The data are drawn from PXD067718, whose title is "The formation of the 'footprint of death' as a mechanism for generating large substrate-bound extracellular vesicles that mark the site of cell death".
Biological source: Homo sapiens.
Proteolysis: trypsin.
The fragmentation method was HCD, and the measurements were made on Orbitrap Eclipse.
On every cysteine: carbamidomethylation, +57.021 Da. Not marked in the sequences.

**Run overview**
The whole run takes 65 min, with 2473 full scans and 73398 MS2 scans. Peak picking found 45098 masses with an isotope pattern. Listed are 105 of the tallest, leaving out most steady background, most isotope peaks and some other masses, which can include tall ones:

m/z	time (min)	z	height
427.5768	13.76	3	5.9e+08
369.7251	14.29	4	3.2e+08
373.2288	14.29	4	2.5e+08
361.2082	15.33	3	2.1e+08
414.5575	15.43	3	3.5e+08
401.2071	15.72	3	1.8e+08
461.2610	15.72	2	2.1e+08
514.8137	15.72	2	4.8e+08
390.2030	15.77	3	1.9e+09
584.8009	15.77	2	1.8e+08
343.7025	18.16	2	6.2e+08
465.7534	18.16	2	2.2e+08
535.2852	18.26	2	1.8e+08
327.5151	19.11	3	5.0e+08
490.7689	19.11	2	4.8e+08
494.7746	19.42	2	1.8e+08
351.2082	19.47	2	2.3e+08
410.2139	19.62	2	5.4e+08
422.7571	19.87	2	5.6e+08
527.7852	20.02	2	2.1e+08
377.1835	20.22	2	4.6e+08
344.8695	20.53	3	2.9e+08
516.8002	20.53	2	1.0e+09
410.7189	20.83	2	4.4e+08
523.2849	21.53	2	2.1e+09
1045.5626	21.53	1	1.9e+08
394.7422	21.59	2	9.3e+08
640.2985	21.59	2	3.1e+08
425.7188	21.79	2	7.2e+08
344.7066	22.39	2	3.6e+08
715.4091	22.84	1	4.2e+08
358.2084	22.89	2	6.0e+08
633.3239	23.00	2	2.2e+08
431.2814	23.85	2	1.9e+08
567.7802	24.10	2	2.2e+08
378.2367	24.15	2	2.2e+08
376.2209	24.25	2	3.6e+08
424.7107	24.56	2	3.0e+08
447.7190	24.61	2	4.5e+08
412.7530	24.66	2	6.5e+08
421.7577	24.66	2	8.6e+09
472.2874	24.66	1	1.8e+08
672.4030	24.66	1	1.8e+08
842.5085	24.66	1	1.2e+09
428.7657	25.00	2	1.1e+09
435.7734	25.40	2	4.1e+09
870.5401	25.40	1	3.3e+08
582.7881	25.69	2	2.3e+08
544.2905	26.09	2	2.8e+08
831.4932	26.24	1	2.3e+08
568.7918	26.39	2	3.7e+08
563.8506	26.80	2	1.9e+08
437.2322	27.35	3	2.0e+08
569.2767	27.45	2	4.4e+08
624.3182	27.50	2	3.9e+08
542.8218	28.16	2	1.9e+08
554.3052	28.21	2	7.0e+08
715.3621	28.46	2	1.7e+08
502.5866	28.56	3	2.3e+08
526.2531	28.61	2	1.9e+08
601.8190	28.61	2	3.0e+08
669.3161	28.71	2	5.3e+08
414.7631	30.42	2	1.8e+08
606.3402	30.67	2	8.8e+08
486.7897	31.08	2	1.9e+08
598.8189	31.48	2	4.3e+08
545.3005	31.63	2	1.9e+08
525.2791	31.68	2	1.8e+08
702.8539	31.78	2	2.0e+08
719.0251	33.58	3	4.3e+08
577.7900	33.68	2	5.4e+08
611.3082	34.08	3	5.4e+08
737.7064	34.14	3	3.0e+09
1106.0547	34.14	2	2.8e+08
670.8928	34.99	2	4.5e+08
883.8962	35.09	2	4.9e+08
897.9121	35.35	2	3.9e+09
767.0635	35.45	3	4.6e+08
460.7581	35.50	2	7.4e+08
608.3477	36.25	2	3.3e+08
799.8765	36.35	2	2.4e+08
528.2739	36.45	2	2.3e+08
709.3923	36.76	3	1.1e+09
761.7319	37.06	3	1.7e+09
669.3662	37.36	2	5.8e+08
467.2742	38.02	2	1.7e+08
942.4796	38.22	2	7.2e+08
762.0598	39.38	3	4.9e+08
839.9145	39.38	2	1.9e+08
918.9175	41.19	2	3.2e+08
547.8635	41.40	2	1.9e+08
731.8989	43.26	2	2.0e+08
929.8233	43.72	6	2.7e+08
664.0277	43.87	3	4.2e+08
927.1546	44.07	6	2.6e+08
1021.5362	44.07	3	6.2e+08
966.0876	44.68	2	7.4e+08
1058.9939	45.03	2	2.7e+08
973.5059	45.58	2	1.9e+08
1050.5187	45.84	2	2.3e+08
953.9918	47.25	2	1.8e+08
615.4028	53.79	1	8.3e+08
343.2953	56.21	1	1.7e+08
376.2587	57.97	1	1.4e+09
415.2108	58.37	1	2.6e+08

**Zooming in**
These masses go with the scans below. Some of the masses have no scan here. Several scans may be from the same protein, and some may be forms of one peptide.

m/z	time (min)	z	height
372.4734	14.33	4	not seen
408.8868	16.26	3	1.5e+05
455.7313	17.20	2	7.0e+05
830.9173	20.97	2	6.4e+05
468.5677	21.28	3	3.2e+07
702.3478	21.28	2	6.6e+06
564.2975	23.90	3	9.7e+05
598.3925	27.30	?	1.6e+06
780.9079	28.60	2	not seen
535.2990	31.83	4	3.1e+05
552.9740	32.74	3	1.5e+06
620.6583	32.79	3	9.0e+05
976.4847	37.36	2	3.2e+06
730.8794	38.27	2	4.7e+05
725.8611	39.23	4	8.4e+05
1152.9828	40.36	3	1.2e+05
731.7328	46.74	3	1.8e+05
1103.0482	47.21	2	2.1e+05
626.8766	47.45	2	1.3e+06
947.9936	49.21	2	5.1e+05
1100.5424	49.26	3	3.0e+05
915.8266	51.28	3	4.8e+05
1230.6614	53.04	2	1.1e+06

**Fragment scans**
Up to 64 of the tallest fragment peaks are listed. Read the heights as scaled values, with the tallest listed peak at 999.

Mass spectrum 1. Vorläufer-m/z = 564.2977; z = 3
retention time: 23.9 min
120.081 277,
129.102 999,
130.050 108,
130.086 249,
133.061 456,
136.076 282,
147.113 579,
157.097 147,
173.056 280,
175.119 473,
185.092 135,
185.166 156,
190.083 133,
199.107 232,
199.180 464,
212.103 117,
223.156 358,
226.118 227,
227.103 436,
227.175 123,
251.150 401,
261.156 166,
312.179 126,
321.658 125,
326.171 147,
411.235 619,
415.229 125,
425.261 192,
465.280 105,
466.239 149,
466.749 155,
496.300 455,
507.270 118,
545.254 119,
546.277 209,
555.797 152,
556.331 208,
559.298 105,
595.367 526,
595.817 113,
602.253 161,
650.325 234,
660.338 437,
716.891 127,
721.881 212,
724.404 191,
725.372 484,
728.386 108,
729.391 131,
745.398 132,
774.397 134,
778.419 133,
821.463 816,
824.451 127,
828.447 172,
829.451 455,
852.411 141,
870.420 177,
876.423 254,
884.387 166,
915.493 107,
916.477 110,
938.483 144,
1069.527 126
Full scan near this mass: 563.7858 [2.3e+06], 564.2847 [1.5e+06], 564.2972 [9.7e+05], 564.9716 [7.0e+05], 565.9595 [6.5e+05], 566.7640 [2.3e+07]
What each peak is: y1 (175.12) | y2 (312.18) | y3 (425.26) | y4 (496.30) | y5 (595.37) | y6 (724.40) | y7 (821.46) | y7(2+) (411.24) | y13(2+) (716.89) | b5 (545.25) | b6(2+) (321.66) | b8 (870.42) | y8-H2O(2+) (466.75) | b8-H2O (852.41) | a1 (130.05) | int PVE (326.17)
Possible peptides:
1. [Acetyl]-DTGKTPVEPEVAIHR (moderate)

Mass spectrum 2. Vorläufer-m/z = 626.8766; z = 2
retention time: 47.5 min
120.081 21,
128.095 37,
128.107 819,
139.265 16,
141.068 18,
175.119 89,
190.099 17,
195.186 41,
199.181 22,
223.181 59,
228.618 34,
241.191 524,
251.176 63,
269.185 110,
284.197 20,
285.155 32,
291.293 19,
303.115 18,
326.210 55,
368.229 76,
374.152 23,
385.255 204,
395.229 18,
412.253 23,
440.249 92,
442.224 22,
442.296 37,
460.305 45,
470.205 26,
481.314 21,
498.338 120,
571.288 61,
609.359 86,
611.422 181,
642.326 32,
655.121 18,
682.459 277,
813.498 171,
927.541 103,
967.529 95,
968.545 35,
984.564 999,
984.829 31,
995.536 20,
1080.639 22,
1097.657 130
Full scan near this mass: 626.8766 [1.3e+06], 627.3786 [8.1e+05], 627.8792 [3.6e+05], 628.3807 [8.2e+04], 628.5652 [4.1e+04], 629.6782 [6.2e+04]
What each peak is: y1 (175.12) | y3 (385.26) | y4 (498.34) | y5 (611.42) | y6 (682.46) | y7 (813.50) | y8 (927.54) | y9 (984.56) | y10 (1097.66) | b2 (269.19) | b3 (326.21) | b4 (440.25) | b5 (571.29) | b6 (642.33) | y3-NH3 (368.23) | y4-NH3 (481.31) | y9-NH3 (967.53) | b2-H2O (251.18) | a1 (128.11) | a2 (241.19) | a4 (412.25) | int IGN (285.16)
Possible peptides:
1. [Acetyl]-LIGNMALLPIR (strong)

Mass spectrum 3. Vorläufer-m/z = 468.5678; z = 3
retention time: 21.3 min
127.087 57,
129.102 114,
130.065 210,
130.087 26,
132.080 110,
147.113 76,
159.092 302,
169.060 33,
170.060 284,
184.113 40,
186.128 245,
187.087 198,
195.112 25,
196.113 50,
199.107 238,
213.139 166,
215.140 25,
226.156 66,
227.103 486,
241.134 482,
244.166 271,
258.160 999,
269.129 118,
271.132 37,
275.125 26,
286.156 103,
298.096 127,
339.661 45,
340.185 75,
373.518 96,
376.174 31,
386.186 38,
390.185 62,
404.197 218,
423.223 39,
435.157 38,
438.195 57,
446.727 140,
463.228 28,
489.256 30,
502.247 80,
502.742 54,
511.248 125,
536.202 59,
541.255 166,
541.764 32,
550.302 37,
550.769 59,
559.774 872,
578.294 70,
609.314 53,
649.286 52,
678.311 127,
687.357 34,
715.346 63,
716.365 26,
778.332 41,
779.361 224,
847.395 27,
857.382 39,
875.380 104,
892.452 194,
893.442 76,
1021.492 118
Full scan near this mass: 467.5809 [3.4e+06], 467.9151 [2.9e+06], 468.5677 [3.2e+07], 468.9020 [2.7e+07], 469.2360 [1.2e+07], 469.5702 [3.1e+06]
What each peak is: y1 (147.11) | y2 (244.17) | y3 (404.20) | y4 (541.26) | y4(2+) (271.13) | y5 (678.31) | y5(2+) (339.66) | y6 (779.36) | y6(2+) (390.19) | y7 (892.45) | y7(2+) (446.73) | y8 (1021.49) | y8(2+) (511.25) | y9(2+) (559.77) | y9(3+) (373.52) | y10(2+) (609.31) | b2 (286.16) | y1-H2O (129.10) | y1-NH3 (130.09) | y2-H2O (226.16) | y3-H2O (386.19) | y8-H2O(2+) (502.25) | y9-H2O(2+) (550.77) | b7-H2O(2+) (423.22) | a2 (258.16) | int PE-CO (199.11) | int IT (215.14) | int PE (227.10) | int HH (275.13) | int HC (298.10) | int PEI (340.19) | int THH (376.17) | int HHC (435.16) | int ITHH (489.26) | int THHC (536.20) | int PEITH (578.29) | imm W (159.09)
Possible peptides:
1. WVPEITHHCPK (very strong)

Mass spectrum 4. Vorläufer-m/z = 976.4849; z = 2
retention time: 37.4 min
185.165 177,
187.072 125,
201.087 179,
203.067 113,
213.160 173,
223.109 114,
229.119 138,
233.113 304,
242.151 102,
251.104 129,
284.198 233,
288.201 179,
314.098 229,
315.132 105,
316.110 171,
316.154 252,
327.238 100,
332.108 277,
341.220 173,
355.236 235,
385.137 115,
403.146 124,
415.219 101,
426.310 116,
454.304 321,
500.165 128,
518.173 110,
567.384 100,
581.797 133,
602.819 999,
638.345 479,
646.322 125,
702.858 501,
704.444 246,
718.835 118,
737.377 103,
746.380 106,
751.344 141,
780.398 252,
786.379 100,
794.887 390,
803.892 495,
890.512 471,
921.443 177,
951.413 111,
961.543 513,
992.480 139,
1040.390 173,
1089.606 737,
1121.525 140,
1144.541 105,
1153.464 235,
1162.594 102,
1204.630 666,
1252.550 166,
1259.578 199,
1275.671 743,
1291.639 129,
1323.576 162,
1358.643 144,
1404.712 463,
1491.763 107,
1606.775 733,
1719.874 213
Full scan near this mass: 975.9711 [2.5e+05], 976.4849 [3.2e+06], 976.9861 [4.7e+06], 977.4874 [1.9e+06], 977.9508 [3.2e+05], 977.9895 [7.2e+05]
What each peak is: y2 (233.11) | b3 (284.20) | b4 (355.24) | b5 (454.30) | b6 (567.38) | b7 (704.44) | b9 (890.51) | b10 (961.54) | b11 (1089.61) | b12 (1204.63) | b12(2+) (602.82) | b13 (1275.67) | b13(2+) (638.35) | b14 (1404.71) | b14(2+) (702.86) | b15 (1491.76) | b15(2+) (746.38) | b16 (1606.78) | b16(2+) (803.89) | b17 (1719.87) | b15-H2O(2+) (737.38) | b16-H2O(2+) (794.89) | a4 (327.24) | a5 (426.31) | int VI-CO (185.17) | int GE (187.07) | int EA (201.09) | int SD (203.07) | int VI (213.16) | int DL (229.12) | int GIA (242.15) | int ESD-H2O (314.10) | int AQD (315.13) | int ESD (332.11) | int GIAV (341.22) | int DAES (403.15) | int SDLV (415.22)
Possible peptides:
1. LGIAVIHGEAQDAESDLVD (very strong)

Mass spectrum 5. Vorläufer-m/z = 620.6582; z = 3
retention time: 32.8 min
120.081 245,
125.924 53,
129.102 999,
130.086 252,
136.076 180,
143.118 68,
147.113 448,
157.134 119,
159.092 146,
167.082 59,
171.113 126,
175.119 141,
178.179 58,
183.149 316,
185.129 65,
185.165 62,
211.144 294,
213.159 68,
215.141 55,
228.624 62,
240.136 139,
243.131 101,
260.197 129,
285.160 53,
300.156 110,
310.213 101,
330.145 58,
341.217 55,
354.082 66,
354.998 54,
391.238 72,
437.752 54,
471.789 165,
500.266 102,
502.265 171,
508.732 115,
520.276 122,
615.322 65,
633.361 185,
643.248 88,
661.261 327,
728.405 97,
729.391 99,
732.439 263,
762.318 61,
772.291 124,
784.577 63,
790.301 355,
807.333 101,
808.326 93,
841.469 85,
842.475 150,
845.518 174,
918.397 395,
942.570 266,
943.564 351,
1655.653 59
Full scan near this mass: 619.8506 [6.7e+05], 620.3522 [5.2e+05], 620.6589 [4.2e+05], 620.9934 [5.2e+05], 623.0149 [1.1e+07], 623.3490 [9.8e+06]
What each peak is: y1 (147.11) | y2 (260.20) | y3 (391.24) | y4 (520.28) | y5 (633.36) | y6 (732.44) | y7 (845.52) | y8 (942.57) | y8(2+) (471.79) | b5 (661.26) | b6 (790.30) | b7 (918.40) | y1-H2O (129.10) | y1-NH3 (130.09) | y4-H2O (502.27) | b5-H2O (643.25) | b6-H2O (772.29) | int PLV (310.21)
Possible peptides:
1. EMREDEKPLVLEMLK (very strong)

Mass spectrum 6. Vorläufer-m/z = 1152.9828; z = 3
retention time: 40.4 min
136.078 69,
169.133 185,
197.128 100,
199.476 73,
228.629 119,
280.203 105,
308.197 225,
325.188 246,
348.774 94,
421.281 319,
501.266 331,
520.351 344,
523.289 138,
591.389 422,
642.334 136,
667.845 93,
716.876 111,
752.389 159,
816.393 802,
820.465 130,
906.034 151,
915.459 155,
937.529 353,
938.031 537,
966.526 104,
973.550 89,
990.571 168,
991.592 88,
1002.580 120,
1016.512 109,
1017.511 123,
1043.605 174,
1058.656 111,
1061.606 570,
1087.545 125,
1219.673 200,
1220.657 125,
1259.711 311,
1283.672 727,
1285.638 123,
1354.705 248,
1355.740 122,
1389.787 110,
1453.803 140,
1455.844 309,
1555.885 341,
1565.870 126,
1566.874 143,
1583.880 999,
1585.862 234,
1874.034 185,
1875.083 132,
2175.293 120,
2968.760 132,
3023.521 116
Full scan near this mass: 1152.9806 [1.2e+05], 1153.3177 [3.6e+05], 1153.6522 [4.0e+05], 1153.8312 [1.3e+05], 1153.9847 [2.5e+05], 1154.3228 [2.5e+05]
What each peak is: y4 (501.27) | y7 (816.39) | y8 (915.46) | y9 (1016.51) | y10 (1087.55) | y12 (1283.67) | y12(2+) (642.33) | y13 (1354.71) | y15 (1566.87) | y18 (1874.03) | y18(2+) (937.53) | b8 (820.47) | b10 (990.57) | b11 (1061.61) | b13 (1259.71) | b15 (1455.84) | b16 (1583.88) | b20(2+) (1002.58) | y7-CH4SO (752.39) | y12-CH4SO (1219.67) | b10-NH3 (973.55) | b11-H2O (1043.61) | b16-H2O (1565.87) | a16 (1555.89) | int PV-CO (169.13) | int PV (197.13) | int PPI (308.20) | int PVQ (325.19) | int PPII (421.28) | int PPIIV (520.35) | int PTPVQ (523.29) | int PPIIVA (591.39) | y18(2+) iso1 (938.03) | y9 iso1 (1017.51)
Possible peptides:
1. EPVRAPAVAVAPTPVQPPIIVAPVATVPAM[Oxidation]PQEK (strong)

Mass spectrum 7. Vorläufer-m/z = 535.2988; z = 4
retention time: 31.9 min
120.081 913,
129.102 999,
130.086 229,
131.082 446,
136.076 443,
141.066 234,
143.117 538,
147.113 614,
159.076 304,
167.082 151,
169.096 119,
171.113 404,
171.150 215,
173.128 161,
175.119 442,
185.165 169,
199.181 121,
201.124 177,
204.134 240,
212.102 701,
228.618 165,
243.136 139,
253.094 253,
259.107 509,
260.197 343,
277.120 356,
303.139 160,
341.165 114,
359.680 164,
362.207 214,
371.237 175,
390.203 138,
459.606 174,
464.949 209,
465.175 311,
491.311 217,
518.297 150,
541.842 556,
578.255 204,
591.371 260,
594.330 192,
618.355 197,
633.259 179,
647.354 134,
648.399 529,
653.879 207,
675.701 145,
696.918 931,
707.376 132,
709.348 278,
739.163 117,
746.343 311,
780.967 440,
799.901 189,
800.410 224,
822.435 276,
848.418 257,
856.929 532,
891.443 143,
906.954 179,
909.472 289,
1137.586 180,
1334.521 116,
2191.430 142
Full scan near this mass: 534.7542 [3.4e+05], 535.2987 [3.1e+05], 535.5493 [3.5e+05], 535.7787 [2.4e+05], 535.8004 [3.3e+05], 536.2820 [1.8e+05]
What each peak is: y1 (175.12) | y3 (371.24) | y8(2+) (491.31) | y9(2+) (541.84) | y10(2+) (591.37) | y11(2+) (648.40) | y12(2+) (696.92) | y12(3+) (464.95) | y14(2+) (780.97) | y18(3+) (675.70) | b5 (578.26) | b7 (746.34) | int PDHD (465.18) | int PDHDPA (633.26)
Possible peptides:
1. IPDHDPAPNVTVLLREPVR (very strong)

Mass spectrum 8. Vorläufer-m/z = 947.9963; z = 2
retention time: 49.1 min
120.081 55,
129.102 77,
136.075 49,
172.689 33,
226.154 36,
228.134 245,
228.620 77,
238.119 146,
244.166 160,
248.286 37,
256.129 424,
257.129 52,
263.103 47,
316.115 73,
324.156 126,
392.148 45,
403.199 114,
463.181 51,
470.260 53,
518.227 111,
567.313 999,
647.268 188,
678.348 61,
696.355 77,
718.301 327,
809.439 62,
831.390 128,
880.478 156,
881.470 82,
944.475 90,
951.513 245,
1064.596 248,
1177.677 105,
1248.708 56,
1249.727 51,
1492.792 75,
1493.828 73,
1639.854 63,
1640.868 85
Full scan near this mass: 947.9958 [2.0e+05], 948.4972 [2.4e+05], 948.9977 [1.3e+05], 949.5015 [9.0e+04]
What each peak is: y2 (244.17) | y4 (470.26) | y5 (567.31) | y6 (696.36) | y7 (809.44) | y8 (880.48) | y9 (951.51) | y10 (1064.60) | y11 (1177.68) | y12 (1248.71) | y14 (1492.79) | y15 (1639.85) | b2 (256.13) | b3 (403.20) | b4 (518.23) | b5 (647.27) | b6 (718.30) | b7 (831.39) | b8 (944.48) | y1-H2O (129.10) | y2-H2O (226.15) | y6-H2O (678.35) | b2-H2O (238.12) | a2 (228.13) | int FD (263.10) | int DEA (316.12) | int EPP (324.16) | int FDE (392.15) | int FDEA (463.18) | imm F (120.08) | y15 iso1 (1640.87)
Possible peptides:
1. [Acetyl]-NVFDEAILAALEPPEPK (strong)

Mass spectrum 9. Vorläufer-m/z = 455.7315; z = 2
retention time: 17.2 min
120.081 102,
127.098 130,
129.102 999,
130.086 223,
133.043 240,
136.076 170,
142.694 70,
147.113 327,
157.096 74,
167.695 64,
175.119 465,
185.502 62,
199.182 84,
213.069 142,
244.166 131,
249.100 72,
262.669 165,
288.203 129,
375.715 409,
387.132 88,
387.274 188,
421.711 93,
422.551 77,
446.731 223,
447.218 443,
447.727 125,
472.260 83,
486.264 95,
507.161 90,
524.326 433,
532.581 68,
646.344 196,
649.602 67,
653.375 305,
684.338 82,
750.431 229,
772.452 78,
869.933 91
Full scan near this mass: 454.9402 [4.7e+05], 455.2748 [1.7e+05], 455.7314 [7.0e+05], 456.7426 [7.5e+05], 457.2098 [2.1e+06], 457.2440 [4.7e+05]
What each peak is: y1 (175.12) | y2 (288.20) | y3 (387.27) | y4 (524.33) | y4(2+) (262.67) | y5 (653.38) | y6 (750.43) | y6(2+) (375.72) | b3 (387.13) | a1 (133.04) | p-H2O(2+) (446.73) | p-NH3(2+) (447.22)
Possible peptides:
1. CPEHVLR (very strong)

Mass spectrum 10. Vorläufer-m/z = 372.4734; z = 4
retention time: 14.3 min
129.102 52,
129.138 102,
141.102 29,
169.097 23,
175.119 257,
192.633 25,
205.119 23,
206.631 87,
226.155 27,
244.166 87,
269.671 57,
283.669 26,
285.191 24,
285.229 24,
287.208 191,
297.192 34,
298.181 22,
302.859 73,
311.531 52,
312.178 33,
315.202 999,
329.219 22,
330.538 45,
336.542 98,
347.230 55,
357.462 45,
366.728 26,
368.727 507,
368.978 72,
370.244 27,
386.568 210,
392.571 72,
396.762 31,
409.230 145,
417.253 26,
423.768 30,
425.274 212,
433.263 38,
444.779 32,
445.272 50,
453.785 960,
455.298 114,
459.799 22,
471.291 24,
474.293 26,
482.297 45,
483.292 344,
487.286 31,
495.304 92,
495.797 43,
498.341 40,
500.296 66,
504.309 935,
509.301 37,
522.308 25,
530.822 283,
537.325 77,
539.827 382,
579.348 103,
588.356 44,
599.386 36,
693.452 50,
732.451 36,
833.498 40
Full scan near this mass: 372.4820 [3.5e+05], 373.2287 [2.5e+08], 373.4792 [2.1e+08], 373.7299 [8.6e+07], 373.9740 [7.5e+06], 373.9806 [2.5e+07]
What each peak is: none made
Possible peptides: unknown

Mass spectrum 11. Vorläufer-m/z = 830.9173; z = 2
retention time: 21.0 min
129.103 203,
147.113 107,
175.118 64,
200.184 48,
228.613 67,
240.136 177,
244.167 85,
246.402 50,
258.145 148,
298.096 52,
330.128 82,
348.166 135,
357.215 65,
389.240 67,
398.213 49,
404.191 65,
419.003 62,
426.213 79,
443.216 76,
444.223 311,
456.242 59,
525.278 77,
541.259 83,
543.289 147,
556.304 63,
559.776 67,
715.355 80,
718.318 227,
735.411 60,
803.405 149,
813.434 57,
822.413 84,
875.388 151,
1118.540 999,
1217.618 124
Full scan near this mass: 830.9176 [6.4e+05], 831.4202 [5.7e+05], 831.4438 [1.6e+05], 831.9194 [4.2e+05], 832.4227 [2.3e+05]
Relative to scan 3, this peptide measures about 257.14 Da heavier. Shared peaks include scan 3's y1, y2, y3, y4 and y9(2+). Moved by the same mass: scan 3's b2 to 543.29 (b4 here).
What each peak is: y1 (147.11) | y2 (244.17) | y3 (404.19) | y4 (541.26) | y9 (1118.54) | y9(2+) (559.78) | y10 (1217.62) | b2 (258.15) | b3 (444.22) | b4 (543.29) | y1-H2O (129.10) | b2-H2O (240.14) | b3-H2O (426.21) | b4-H2O (525.28) | p-NH3(2+) (822.41) | int HC (298.10) | int PEITHH (715.36)
Possible peptides:
1. EKWVPEITHHCPK (very strong)

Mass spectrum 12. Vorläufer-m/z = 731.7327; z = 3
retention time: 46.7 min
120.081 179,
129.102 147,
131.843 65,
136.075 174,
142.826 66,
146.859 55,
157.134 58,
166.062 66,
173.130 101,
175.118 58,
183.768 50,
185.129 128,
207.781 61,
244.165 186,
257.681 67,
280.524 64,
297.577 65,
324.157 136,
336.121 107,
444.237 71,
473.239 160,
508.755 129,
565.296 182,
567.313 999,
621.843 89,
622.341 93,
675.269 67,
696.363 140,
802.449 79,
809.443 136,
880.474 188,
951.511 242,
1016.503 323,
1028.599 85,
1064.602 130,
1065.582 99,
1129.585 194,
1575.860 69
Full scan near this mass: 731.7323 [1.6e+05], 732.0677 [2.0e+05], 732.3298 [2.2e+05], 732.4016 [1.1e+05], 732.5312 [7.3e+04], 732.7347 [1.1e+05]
What each peak is: none made
Possible peptides: unassigned

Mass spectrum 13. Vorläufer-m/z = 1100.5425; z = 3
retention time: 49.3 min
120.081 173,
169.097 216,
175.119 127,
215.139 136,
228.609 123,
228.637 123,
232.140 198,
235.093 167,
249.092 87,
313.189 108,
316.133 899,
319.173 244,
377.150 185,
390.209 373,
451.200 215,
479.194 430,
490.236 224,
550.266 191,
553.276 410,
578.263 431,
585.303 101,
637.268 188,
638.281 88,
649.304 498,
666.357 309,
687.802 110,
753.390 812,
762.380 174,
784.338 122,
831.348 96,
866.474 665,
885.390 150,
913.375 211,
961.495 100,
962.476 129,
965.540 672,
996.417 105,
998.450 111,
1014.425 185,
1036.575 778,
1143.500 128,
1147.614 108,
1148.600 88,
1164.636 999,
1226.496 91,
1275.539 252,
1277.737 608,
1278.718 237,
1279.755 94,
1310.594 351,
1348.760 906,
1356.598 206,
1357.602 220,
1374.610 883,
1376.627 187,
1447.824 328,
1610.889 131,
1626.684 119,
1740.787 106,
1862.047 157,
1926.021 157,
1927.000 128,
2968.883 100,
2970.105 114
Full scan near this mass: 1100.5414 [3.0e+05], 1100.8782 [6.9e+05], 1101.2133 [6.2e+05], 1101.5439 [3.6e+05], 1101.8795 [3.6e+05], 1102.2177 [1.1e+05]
What each peak is: y1 (175.12) | y2 (232.14) | y3 (319.17) | y4 (390.21) | y5 (553.28) | y6 (666.36) | y7 (753.39) | y8 (866.47) | y9 (965.54) | y10 (1036.58) | y11 (1164.64) | y13 (1348.76) | y14 (1447.82) | y15 (1610.89) | y18 (1926.02) | b5 (637.27) | b6 (784.34) | b7 (913.38) | b8 (1014.43) | b10 (1275.54) | b11 (1374.61) | y11-NH3 (1147.61) | b8-H2O (996.42) | b11-H2O (1356.60) | a7 (885.39) | int PA (169.10) | int AIQ (313.19) | int PAM[Oxidation] (316.13) | int PAM[Oxidation]Y (479.19) | int PAM[Oxidation]YV (578.26) | int PAM[Oxidation]YVA (649.30) | imm F (120.08) | b11-H2O iso1 (1357.60)
Possible peptides:
1. MTQIM[Dioxidation]FETFNVPAM[Oxidation]YVAIQAVLSLYASGR (weak)
2. M[Dioxidation]TQIMFETFNVPAM[Oxidation]YVAIQAVLSLYASGR (weak)

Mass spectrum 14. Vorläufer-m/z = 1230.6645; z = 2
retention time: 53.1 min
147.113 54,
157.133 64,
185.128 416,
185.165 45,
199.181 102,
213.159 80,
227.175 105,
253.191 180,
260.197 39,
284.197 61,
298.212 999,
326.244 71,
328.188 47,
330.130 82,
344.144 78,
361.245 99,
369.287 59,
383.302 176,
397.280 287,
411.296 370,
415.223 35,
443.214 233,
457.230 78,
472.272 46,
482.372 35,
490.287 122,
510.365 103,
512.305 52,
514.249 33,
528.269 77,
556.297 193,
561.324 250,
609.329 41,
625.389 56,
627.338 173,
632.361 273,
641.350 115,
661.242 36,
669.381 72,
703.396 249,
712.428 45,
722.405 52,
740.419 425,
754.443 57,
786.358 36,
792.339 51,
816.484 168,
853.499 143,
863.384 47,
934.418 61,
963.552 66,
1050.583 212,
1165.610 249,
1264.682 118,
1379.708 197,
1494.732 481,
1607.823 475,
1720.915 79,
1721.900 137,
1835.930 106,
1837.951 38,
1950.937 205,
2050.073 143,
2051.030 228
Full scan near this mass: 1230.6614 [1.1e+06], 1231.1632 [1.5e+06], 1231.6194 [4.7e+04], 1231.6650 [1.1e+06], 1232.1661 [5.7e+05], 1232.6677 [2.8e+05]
What each peak is: y1 (147.11) | y2 (260.20) | y3 (361.25) | y4 (490.29) | y5 (561.32) | y6 (632.36) | y7 (703.40) | y8 (816.48) | y9 (963.55) | y10 (1050.58) | y11 (1165.61) | y12 (1264.68) | y13 (1379.71) | y14 (1494.73) | y15 (1607.82) | y16 (1720.92) | y17 (1835.93) | b2 (185.13) | b3 (298.21) | b4 (411.30) | b5 (510.37) | b6 (625.39) | b7 (740.42) | b8 (853.50) | y4-H2O (472.27) | b7-H2O (722.41) | a2 (157.13) | a4 (383.30) | a5 (482.37) | a7 (712.43) | int IV-CO (185.17) | int II-CO (199.18) | int IV (213.16) | int II (227.18) | int IIV (326.24) | int IVD (328.19) | int VDD (330.13) | int DDI (344.14) | int AIIV (397.28) | int IVDD (443.21) | int DDII (457.23)
Possible peptides:
1. IAIIVDDIIDDVDSFLAAAETLK (very strong)

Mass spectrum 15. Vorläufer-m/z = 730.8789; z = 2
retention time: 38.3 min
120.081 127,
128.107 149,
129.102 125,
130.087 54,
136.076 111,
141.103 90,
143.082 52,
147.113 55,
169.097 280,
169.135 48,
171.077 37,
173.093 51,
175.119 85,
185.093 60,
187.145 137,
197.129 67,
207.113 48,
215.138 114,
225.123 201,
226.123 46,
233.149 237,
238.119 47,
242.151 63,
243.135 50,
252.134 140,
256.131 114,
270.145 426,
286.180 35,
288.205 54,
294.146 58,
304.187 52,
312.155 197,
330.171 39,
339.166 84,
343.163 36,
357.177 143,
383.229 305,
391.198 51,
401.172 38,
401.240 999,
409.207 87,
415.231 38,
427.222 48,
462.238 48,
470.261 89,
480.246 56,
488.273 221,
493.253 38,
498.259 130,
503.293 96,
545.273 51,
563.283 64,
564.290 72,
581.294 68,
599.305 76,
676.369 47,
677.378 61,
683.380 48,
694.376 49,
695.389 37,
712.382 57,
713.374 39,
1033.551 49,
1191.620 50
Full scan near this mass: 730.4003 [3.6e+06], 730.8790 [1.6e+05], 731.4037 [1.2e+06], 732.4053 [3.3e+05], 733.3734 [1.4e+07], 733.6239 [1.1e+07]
What each peak is: y1 (175.12) | y4 (493.25) | y5 (564.29) | y6 (677.38) | y9 (1033.55) | y11 (1191.62) | b2 (171.08) | b3 (270.15) | b4 (357.18) | b3-H2O (252.13) | b4-H2O (339.17) | a2 (143.08) | a3 (242.15) | int EQVI (470.26) | imm F (120.08)
Possible peptides:
1. [Acetyl]-GAVSAEQVIAGFNR (strong)

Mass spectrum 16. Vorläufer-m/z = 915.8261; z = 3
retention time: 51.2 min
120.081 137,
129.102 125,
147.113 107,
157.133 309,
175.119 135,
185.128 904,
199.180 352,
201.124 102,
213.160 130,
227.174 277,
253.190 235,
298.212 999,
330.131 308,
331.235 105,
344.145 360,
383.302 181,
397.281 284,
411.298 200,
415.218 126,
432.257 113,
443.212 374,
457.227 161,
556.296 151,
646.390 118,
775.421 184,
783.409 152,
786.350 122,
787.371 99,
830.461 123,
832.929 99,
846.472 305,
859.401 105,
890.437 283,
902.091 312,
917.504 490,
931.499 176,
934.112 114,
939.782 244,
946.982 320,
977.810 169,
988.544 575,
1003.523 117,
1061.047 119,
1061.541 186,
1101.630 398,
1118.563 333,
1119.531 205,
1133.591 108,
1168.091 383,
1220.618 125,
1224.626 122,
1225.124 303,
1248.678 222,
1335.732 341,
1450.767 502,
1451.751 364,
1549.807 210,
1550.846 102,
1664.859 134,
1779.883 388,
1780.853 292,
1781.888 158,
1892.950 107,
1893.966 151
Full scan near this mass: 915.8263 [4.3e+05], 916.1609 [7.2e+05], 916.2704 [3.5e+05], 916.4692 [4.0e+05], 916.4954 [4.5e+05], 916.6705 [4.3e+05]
Against scan 14, this peptide measures about 285.14 Da heavier. The peaks in common include scan 14's b2, b3 and b4. Shifted by that mass: scan 14's y1 to 432.26 (y3 here), y3 to 646.39 (y5 here), y4 to 775.42 (y6 here), y5 to 846.47 (y7 here), y6 to 917.50 (y8 here).
What each peak is: y1 (175.12) | y3 (432.26) | y5 (646.39) | y6 (775.42) | y7 (846.47) | y8 (917.50) | y9 (988.54) | y10 (1101.63) | y11 (1248.68) | y12 (1335.73) | y13 (1450.77) | y14 (1549.81) | y15 (1664.86) | y15(2+) (832.93) | y16 (1779.88) | y16(2+) (890.44) | y17 (1892.95) | y17(2+) (946.98) | y18(2+) (1003.52) | y19(2+) (1061.05) | y20(2+) (1118.56) | y21(2+) (1168.09) | y22(2+) (1224.63) | b2 (185.13) | b3 (298.21) | b4 (411.30) | y7-NH3(2+) (415.22) | a2 (157.13) | a4 (383.30) | int II-CO (199.18) | int IV (213.16) | int II (227.17) | int VDD (330.13) | int DDI (344.15) | int AIIV (397.28) | int IVDD (443.21) | int DDII (457.23) | imm F (120.08) | y19(2+) iso1 (1061.54) | y22(2+) iso1 (1225.12) | y17 iso1 (1893.97)
Possible peptides:
1. IAIIVDDIIDDVDSFLAAAETLKER (very strong)

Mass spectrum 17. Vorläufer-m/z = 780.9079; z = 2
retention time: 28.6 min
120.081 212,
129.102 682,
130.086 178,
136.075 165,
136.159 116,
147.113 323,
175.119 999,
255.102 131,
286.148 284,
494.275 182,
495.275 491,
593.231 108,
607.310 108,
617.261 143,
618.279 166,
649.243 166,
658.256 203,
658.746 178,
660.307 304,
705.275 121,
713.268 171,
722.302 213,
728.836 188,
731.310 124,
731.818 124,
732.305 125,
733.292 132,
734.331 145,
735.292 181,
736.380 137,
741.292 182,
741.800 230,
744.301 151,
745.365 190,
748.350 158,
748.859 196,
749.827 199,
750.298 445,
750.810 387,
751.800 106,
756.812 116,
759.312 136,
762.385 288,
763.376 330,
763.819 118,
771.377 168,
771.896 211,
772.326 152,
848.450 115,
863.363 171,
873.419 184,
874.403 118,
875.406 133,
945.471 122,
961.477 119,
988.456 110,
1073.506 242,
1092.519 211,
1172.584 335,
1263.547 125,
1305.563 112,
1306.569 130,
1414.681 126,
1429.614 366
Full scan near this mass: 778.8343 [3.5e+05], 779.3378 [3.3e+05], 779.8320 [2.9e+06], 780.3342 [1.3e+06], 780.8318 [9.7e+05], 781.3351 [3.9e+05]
What each peak is: y1 (147.11) | b6 (734.33) | b7 (863.36) | b9 (1073.51) | b10 (1172.58) | b12 (1414.68) | y1-H2O (129.10) | y1-NH3 (130.09) | p-H2O(2+) (771.90) | imm Y (136.08)
Possible peptides:
1. RYGPMEEPLVIEK (moderate)

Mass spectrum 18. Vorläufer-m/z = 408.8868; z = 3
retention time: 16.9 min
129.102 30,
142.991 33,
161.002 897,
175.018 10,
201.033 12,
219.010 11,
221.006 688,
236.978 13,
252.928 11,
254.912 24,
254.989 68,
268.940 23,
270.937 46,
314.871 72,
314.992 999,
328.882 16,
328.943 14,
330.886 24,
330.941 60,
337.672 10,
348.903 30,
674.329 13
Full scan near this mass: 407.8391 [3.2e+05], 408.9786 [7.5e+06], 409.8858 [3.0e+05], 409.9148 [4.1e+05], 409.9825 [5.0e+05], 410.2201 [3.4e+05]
What each peak is: y6 (674.33) | y6(2+) (337.67) | y1-H2O (129.10)
Possible peptides:
1. [Gln->pyro-Glu]-QKPITPETAEK (weak)

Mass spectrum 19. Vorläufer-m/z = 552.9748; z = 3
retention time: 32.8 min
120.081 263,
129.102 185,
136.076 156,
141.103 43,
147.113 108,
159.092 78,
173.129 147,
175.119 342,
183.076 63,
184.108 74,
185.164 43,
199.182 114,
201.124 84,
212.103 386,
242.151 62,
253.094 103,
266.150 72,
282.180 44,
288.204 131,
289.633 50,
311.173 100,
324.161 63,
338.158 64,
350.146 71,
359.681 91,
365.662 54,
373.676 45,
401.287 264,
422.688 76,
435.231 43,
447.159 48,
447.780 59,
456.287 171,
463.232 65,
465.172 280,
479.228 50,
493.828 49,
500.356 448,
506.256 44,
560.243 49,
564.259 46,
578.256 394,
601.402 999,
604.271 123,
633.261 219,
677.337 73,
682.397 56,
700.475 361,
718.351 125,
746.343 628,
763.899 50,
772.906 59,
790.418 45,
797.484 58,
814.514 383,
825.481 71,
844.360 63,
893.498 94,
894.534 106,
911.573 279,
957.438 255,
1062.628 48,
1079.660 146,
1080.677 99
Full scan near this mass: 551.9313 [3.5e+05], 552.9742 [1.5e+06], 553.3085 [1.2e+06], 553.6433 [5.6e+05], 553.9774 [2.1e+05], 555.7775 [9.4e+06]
Relative to scan 7, the neutral mass is about 481.26 Da lighter. Recurring here: scan 7's b5, b7 and y1. Moved by the same mass, divided by the ion's charge: that scan's y12(2+) to 456.29 (y8(2+) here).
What each peak is: y1 (175.12) | y2 (288.20) | y3 (401.29) | y4 (500.36) | y5 (601.40) | y6 (700.48) | y7 (814.51) | y8 (911.57) | y8(2+) (456.29) | y10 (1079.66) | b4 (463.23) | b5 (578.26) | b5(2+) (289.63) | b6(2+) (338.16) | b7 (746.34) | b7(2+) (373.68) | b9 (957.44) | b9(2+) (479.23) | y7-NH3 (797.48) | y8-NH3 (894.53) | y8-NH3(2+) (447.78) | y10-NH3 (1062.63) | y14-NH3(2+) (763.90) | b5-H2O (560.24) | a7 (718.35) | int VT-CO (173.13) | int PN-CO (184.11) | int VT (201.12) | int PN (212.10) | int DH (253.09) | int PAP (266.15) | int PNV (311.17) | int PDH (350.15) | int PDHD (465.17) | int PDHDPA (633.26)
Possible peptides:
1. IPDHDPAPNVTVLLR (very strong)

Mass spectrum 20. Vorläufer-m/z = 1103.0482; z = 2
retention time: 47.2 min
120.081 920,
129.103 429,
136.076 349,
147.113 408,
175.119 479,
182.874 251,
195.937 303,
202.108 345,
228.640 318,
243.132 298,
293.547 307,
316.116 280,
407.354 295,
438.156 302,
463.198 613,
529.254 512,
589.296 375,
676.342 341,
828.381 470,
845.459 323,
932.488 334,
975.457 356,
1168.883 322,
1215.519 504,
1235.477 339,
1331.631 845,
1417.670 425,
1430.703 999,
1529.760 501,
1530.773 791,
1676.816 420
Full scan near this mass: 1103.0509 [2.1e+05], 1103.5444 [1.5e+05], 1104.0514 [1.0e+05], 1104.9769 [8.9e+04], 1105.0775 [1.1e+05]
What each peak is: y1 (147.11) | y6 (828.38) | y7 (975.46) | y10 (1331.63) | y11 (1430.70) | y12 (1529.76) | y13 (1676.82) | b5 (529.25) | b6 (676.34) | y1-H2O (129.10) | y9-NH3 (1215.52) | imm F (120.08) | imm Y (136.08) | y12 iso1 (1530.77)
Possible peptides:
1. SVDNLFVVVQEFQDYQFK (strong)

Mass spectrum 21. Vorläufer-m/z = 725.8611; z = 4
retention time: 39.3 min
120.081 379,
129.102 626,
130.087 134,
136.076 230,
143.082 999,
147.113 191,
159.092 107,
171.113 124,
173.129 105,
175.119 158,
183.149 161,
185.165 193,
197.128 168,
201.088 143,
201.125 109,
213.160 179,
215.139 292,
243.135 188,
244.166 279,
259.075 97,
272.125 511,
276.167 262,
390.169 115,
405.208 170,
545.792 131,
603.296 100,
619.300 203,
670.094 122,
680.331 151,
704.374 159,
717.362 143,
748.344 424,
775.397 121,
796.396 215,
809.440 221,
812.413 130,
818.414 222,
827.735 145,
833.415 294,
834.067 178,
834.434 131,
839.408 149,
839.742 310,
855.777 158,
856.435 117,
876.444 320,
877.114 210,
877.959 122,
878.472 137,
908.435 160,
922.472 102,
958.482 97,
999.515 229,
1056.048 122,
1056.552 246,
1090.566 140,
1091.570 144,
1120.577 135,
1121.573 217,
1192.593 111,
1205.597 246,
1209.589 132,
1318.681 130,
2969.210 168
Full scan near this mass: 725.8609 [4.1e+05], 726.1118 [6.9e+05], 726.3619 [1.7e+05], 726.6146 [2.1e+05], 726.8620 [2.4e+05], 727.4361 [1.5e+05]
What each peak is: y1 (175.12) | y2 (276.17) | y3 (405.21) | y5 (619.30) | y6 (748.34) | y7 (876.44) | y9 (1090.57) | y9(2+) (545.79) | y10 (1205.60) | y10(2+) (603.30) | y11 (1318.68) | y14(2+) (809.44) | y15(2+) (877.96) | y17(2+) (999.52) | y18(2+) (1056.05) | y18(3+) (704.37) | y19(2+) (1120.58) | y20(3+) (796.40) | y21(3+) (839.41) | y22(3+) (877.11) | b2 (143.08) | b3 (272.13) | int SL-CO (173.13) | int LV-CO (185.17) | int TL-H2O (197.13) | int AE (201.09) | int SL (201.13) | int LV (213.16) | int TL (215.14) | int EL (243.14) | int LEM[Oxidation] (390.17) | y21(3+) iso1 (839.74) | y18(2+) iso1 (1056.55) | y9 iso1 (1091.57)
Possible peptides:
1. AAELEM[Oxidation]ELNEHSLVIDTLKEVDETR (very strong)

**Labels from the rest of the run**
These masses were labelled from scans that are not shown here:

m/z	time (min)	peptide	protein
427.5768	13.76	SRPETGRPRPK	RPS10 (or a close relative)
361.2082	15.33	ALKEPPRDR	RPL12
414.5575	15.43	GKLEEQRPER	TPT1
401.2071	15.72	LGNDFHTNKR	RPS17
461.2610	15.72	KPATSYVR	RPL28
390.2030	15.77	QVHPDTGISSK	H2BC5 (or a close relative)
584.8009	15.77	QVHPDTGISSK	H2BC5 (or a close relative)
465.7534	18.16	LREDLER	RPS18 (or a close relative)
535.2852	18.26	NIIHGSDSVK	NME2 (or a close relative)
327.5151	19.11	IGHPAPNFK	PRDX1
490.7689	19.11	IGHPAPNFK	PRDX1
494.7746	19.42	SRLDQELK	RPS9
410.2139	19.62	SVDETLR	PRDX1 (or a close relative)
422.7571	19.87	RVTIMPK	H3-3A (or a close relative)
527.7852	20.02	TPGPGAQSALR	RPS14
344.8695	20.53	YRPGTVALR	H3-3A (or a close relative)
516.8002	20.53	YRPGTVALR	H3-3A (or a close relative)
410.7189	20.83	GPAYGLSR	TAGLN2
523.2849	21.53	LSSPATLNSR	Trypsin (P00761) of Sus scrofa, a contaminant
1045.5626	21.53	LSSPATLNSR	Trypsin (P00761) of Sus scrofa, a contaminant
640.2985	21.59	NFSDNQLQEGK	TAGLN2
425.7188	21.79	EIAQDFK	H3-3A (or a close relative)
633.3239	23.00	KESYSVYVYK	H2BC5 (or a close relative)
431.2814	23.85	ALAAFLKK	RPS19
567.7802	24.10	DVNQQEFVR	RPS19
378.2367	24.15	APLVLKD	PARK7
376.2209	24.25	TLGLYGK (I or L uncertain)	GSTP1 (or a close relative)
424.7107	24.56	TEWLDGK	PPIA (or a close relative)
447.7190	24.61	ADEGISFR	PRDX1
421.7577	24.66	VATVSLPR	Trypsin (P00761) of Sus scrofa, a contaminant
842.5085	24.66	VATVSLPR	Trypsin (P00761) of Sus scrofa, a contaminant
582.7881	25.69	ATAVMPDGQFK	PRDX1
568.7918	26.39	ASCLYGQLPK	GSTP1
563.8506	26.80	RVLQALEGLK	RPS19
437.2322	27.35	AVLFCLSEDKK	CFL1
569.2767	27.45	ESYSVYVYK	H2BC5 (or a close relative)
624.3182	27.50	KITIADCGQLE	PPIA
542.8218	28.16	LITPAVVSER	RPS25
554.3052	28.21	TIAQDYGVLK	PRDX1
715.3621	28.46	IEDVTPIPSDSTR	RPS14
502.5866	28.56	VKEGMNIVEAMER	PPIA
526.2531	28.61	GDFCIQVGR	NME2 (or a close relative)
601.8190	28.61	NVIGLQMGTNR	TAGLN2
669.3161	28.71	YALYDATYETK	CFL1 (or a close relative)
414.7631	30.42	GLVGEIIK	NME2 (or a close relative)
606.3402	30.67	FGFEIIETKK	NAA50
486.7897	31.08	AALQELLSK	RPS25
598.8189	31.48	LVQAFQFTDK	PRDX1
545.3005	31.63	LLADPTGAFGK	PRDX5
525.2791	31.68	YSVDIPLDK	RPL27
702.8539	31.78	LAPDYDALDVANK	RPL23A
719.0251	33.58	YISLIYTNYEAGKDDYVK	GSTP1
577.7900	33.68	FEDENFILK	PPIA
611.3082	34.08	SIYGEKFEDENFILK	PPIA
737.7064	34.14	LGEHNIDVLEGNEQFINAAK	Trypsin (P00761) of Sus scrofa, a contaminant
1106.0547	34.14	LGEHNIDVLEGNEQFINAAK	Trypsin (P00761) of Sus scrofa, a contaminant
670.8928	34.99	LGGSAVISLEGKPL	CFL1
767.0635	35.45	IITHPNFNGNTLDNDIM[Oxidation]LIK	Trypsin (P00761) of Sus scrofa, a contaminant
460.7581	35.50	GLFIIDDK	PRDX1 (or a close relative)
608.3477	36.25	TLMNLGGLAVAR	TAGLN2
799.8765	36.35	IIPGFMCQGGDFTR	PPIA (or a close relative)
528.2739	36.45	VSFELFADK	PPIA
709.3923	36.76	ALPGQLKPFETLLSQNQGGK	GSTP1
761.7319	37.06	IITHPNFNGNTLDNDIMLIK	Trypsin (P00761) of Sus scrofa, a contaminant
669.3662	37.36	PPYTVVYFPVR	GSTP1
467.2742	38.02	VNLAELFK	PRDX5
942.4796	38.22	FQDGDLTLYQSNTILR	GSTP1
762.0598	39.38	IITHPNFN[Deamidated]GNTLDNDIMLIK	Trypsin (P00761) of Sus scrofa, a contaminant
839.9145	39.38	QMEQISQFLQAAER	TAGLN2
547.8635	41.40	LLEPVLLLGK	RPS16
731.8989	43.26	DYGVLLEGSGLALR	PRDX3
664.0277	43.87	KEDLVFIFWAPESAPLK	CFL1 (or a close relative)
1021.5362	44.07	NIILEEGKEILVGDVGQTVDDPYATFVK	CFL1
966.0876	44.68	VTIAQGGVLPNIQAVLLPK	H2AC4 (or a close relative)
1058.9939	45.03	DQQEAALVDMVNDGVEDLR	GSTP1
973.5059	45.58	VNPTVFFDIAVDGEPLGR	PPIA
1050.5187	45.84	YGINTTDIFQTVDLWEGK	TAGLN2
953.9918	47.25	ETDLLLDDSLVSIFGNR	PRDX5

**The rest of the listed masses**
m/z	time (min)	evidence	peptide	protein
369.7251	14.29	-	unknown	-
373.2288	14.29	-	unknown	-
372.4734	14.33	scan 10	unknown	-
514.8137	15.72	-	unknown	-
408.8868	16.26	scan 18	[Gln->pyro-Glu]-QKPITPETAEK (uncertain)	CDC42, if the peptide is right
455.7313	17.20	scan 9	CPEHVLR	SURF2
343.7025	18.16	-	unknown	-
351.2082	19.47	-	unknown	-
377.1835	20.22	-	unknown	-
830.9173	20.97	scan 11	EKWVPEITHHCPK	CDC42
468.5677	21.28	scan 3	WVPEITHHCPK	CDC42
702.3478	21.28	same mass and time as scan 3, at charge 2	WVPEITHHCPK	CDC42
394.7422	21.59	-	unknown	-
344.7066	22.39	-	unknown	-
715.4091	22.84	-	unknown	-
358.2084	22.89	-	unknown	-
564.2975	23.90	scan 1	[Acetyl]-DTGKTPVEPEVAIHR (uncertain)	RPS20, if the peptide is right
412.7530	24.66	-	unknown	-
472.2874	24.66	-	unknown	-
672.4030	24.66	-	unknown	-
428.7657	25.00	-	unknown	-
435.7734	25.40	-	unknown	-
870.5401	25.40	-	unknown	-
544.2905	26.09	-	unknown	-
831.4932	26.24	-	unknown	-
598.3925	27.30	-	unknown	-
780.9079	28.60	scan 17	RYGPMEEPLVIEK (uncertain)	GPX4, if the peptide is right
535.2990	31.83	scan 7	IPDHDPAPNVTVLLREPVR	RRBP1
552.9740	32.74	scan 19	IPDHDPAPNVTVLLR	RRBP1
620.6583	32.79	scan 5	EMREDEKPLVLEMLK	NAT14
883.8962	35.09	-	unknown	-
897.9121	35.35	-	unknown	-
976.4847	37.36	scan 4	LGIAVIHGEAQDAESDLVD	PRPSAP2
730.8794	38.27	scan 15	[Acetyl]-GAVSAEQVIAGFNR	PFDN2
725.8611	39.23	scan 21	AAELEM[Oxidation]ELNEHSLVIDTLKEVDETR	PFDN2
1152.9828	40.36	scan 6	EPVRAPAVAVAPTPVQPPIIVAPVATVPAM[Oxidation]PQEK	RRBP1
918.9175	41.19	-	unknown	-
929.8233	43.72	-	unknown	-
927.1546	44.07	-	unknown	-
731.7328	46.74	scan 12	unknown	-
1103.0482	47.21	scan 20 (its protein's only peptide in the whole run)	SVDNLFVVVQEFQDYQFK	THUMPD3 (rests on one peptide)
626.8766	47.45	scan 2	[Acetyl]-LIGNMALLPIR	ARPC3
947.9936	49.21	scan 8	[Acetyl]-NVFDEAILAALEPPEPK	CDC42
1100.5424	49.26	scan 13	MTQIM[Dioxidation]FETFNVPAM[Oxidation]YVAIQAVLSLYASGR (site uncertain)	ACTA1 (or a close relative)
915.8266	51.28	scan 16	IAIIVDDIIDDVDSFLAAAETLKER	PRPSAP2
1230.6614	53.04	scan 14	IAIIVDDIIDDVDSFLAAAETLK	PRPSAP2
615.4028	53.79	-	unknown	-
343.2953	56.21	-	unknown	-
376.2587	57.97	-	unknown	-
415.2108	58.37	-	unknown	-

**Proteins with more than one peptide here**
- Scans 3, 8 and 11: 3 peptides of Cell division control protein 42 homolog (CDC42, P60953). These scans cover residues 95-107 and 167-183 of its 191 residues. Scan 18 may belong here too.
- Scans 4, 14 and 16: 3 peptides of Phosphoribosyl pyrophosphate synthase-associated protein 2 (PRPSAP2, O60256). These scans cover residues 205-223 and 264-288 of its 369 residues.
- Scans 6, 7 and 19: 3 peptides of Ribosome-binding protein 1 (RRBP1, Q9P2E9). These scans cover residues 83-131 of its 1410 residues.
- Scans 15 and 21: 2 peptides of Prefoldin subunit 2 (PFDN2, Q9UHV9). These scans cover residues 19-32 and 44-68 of its 154 residues.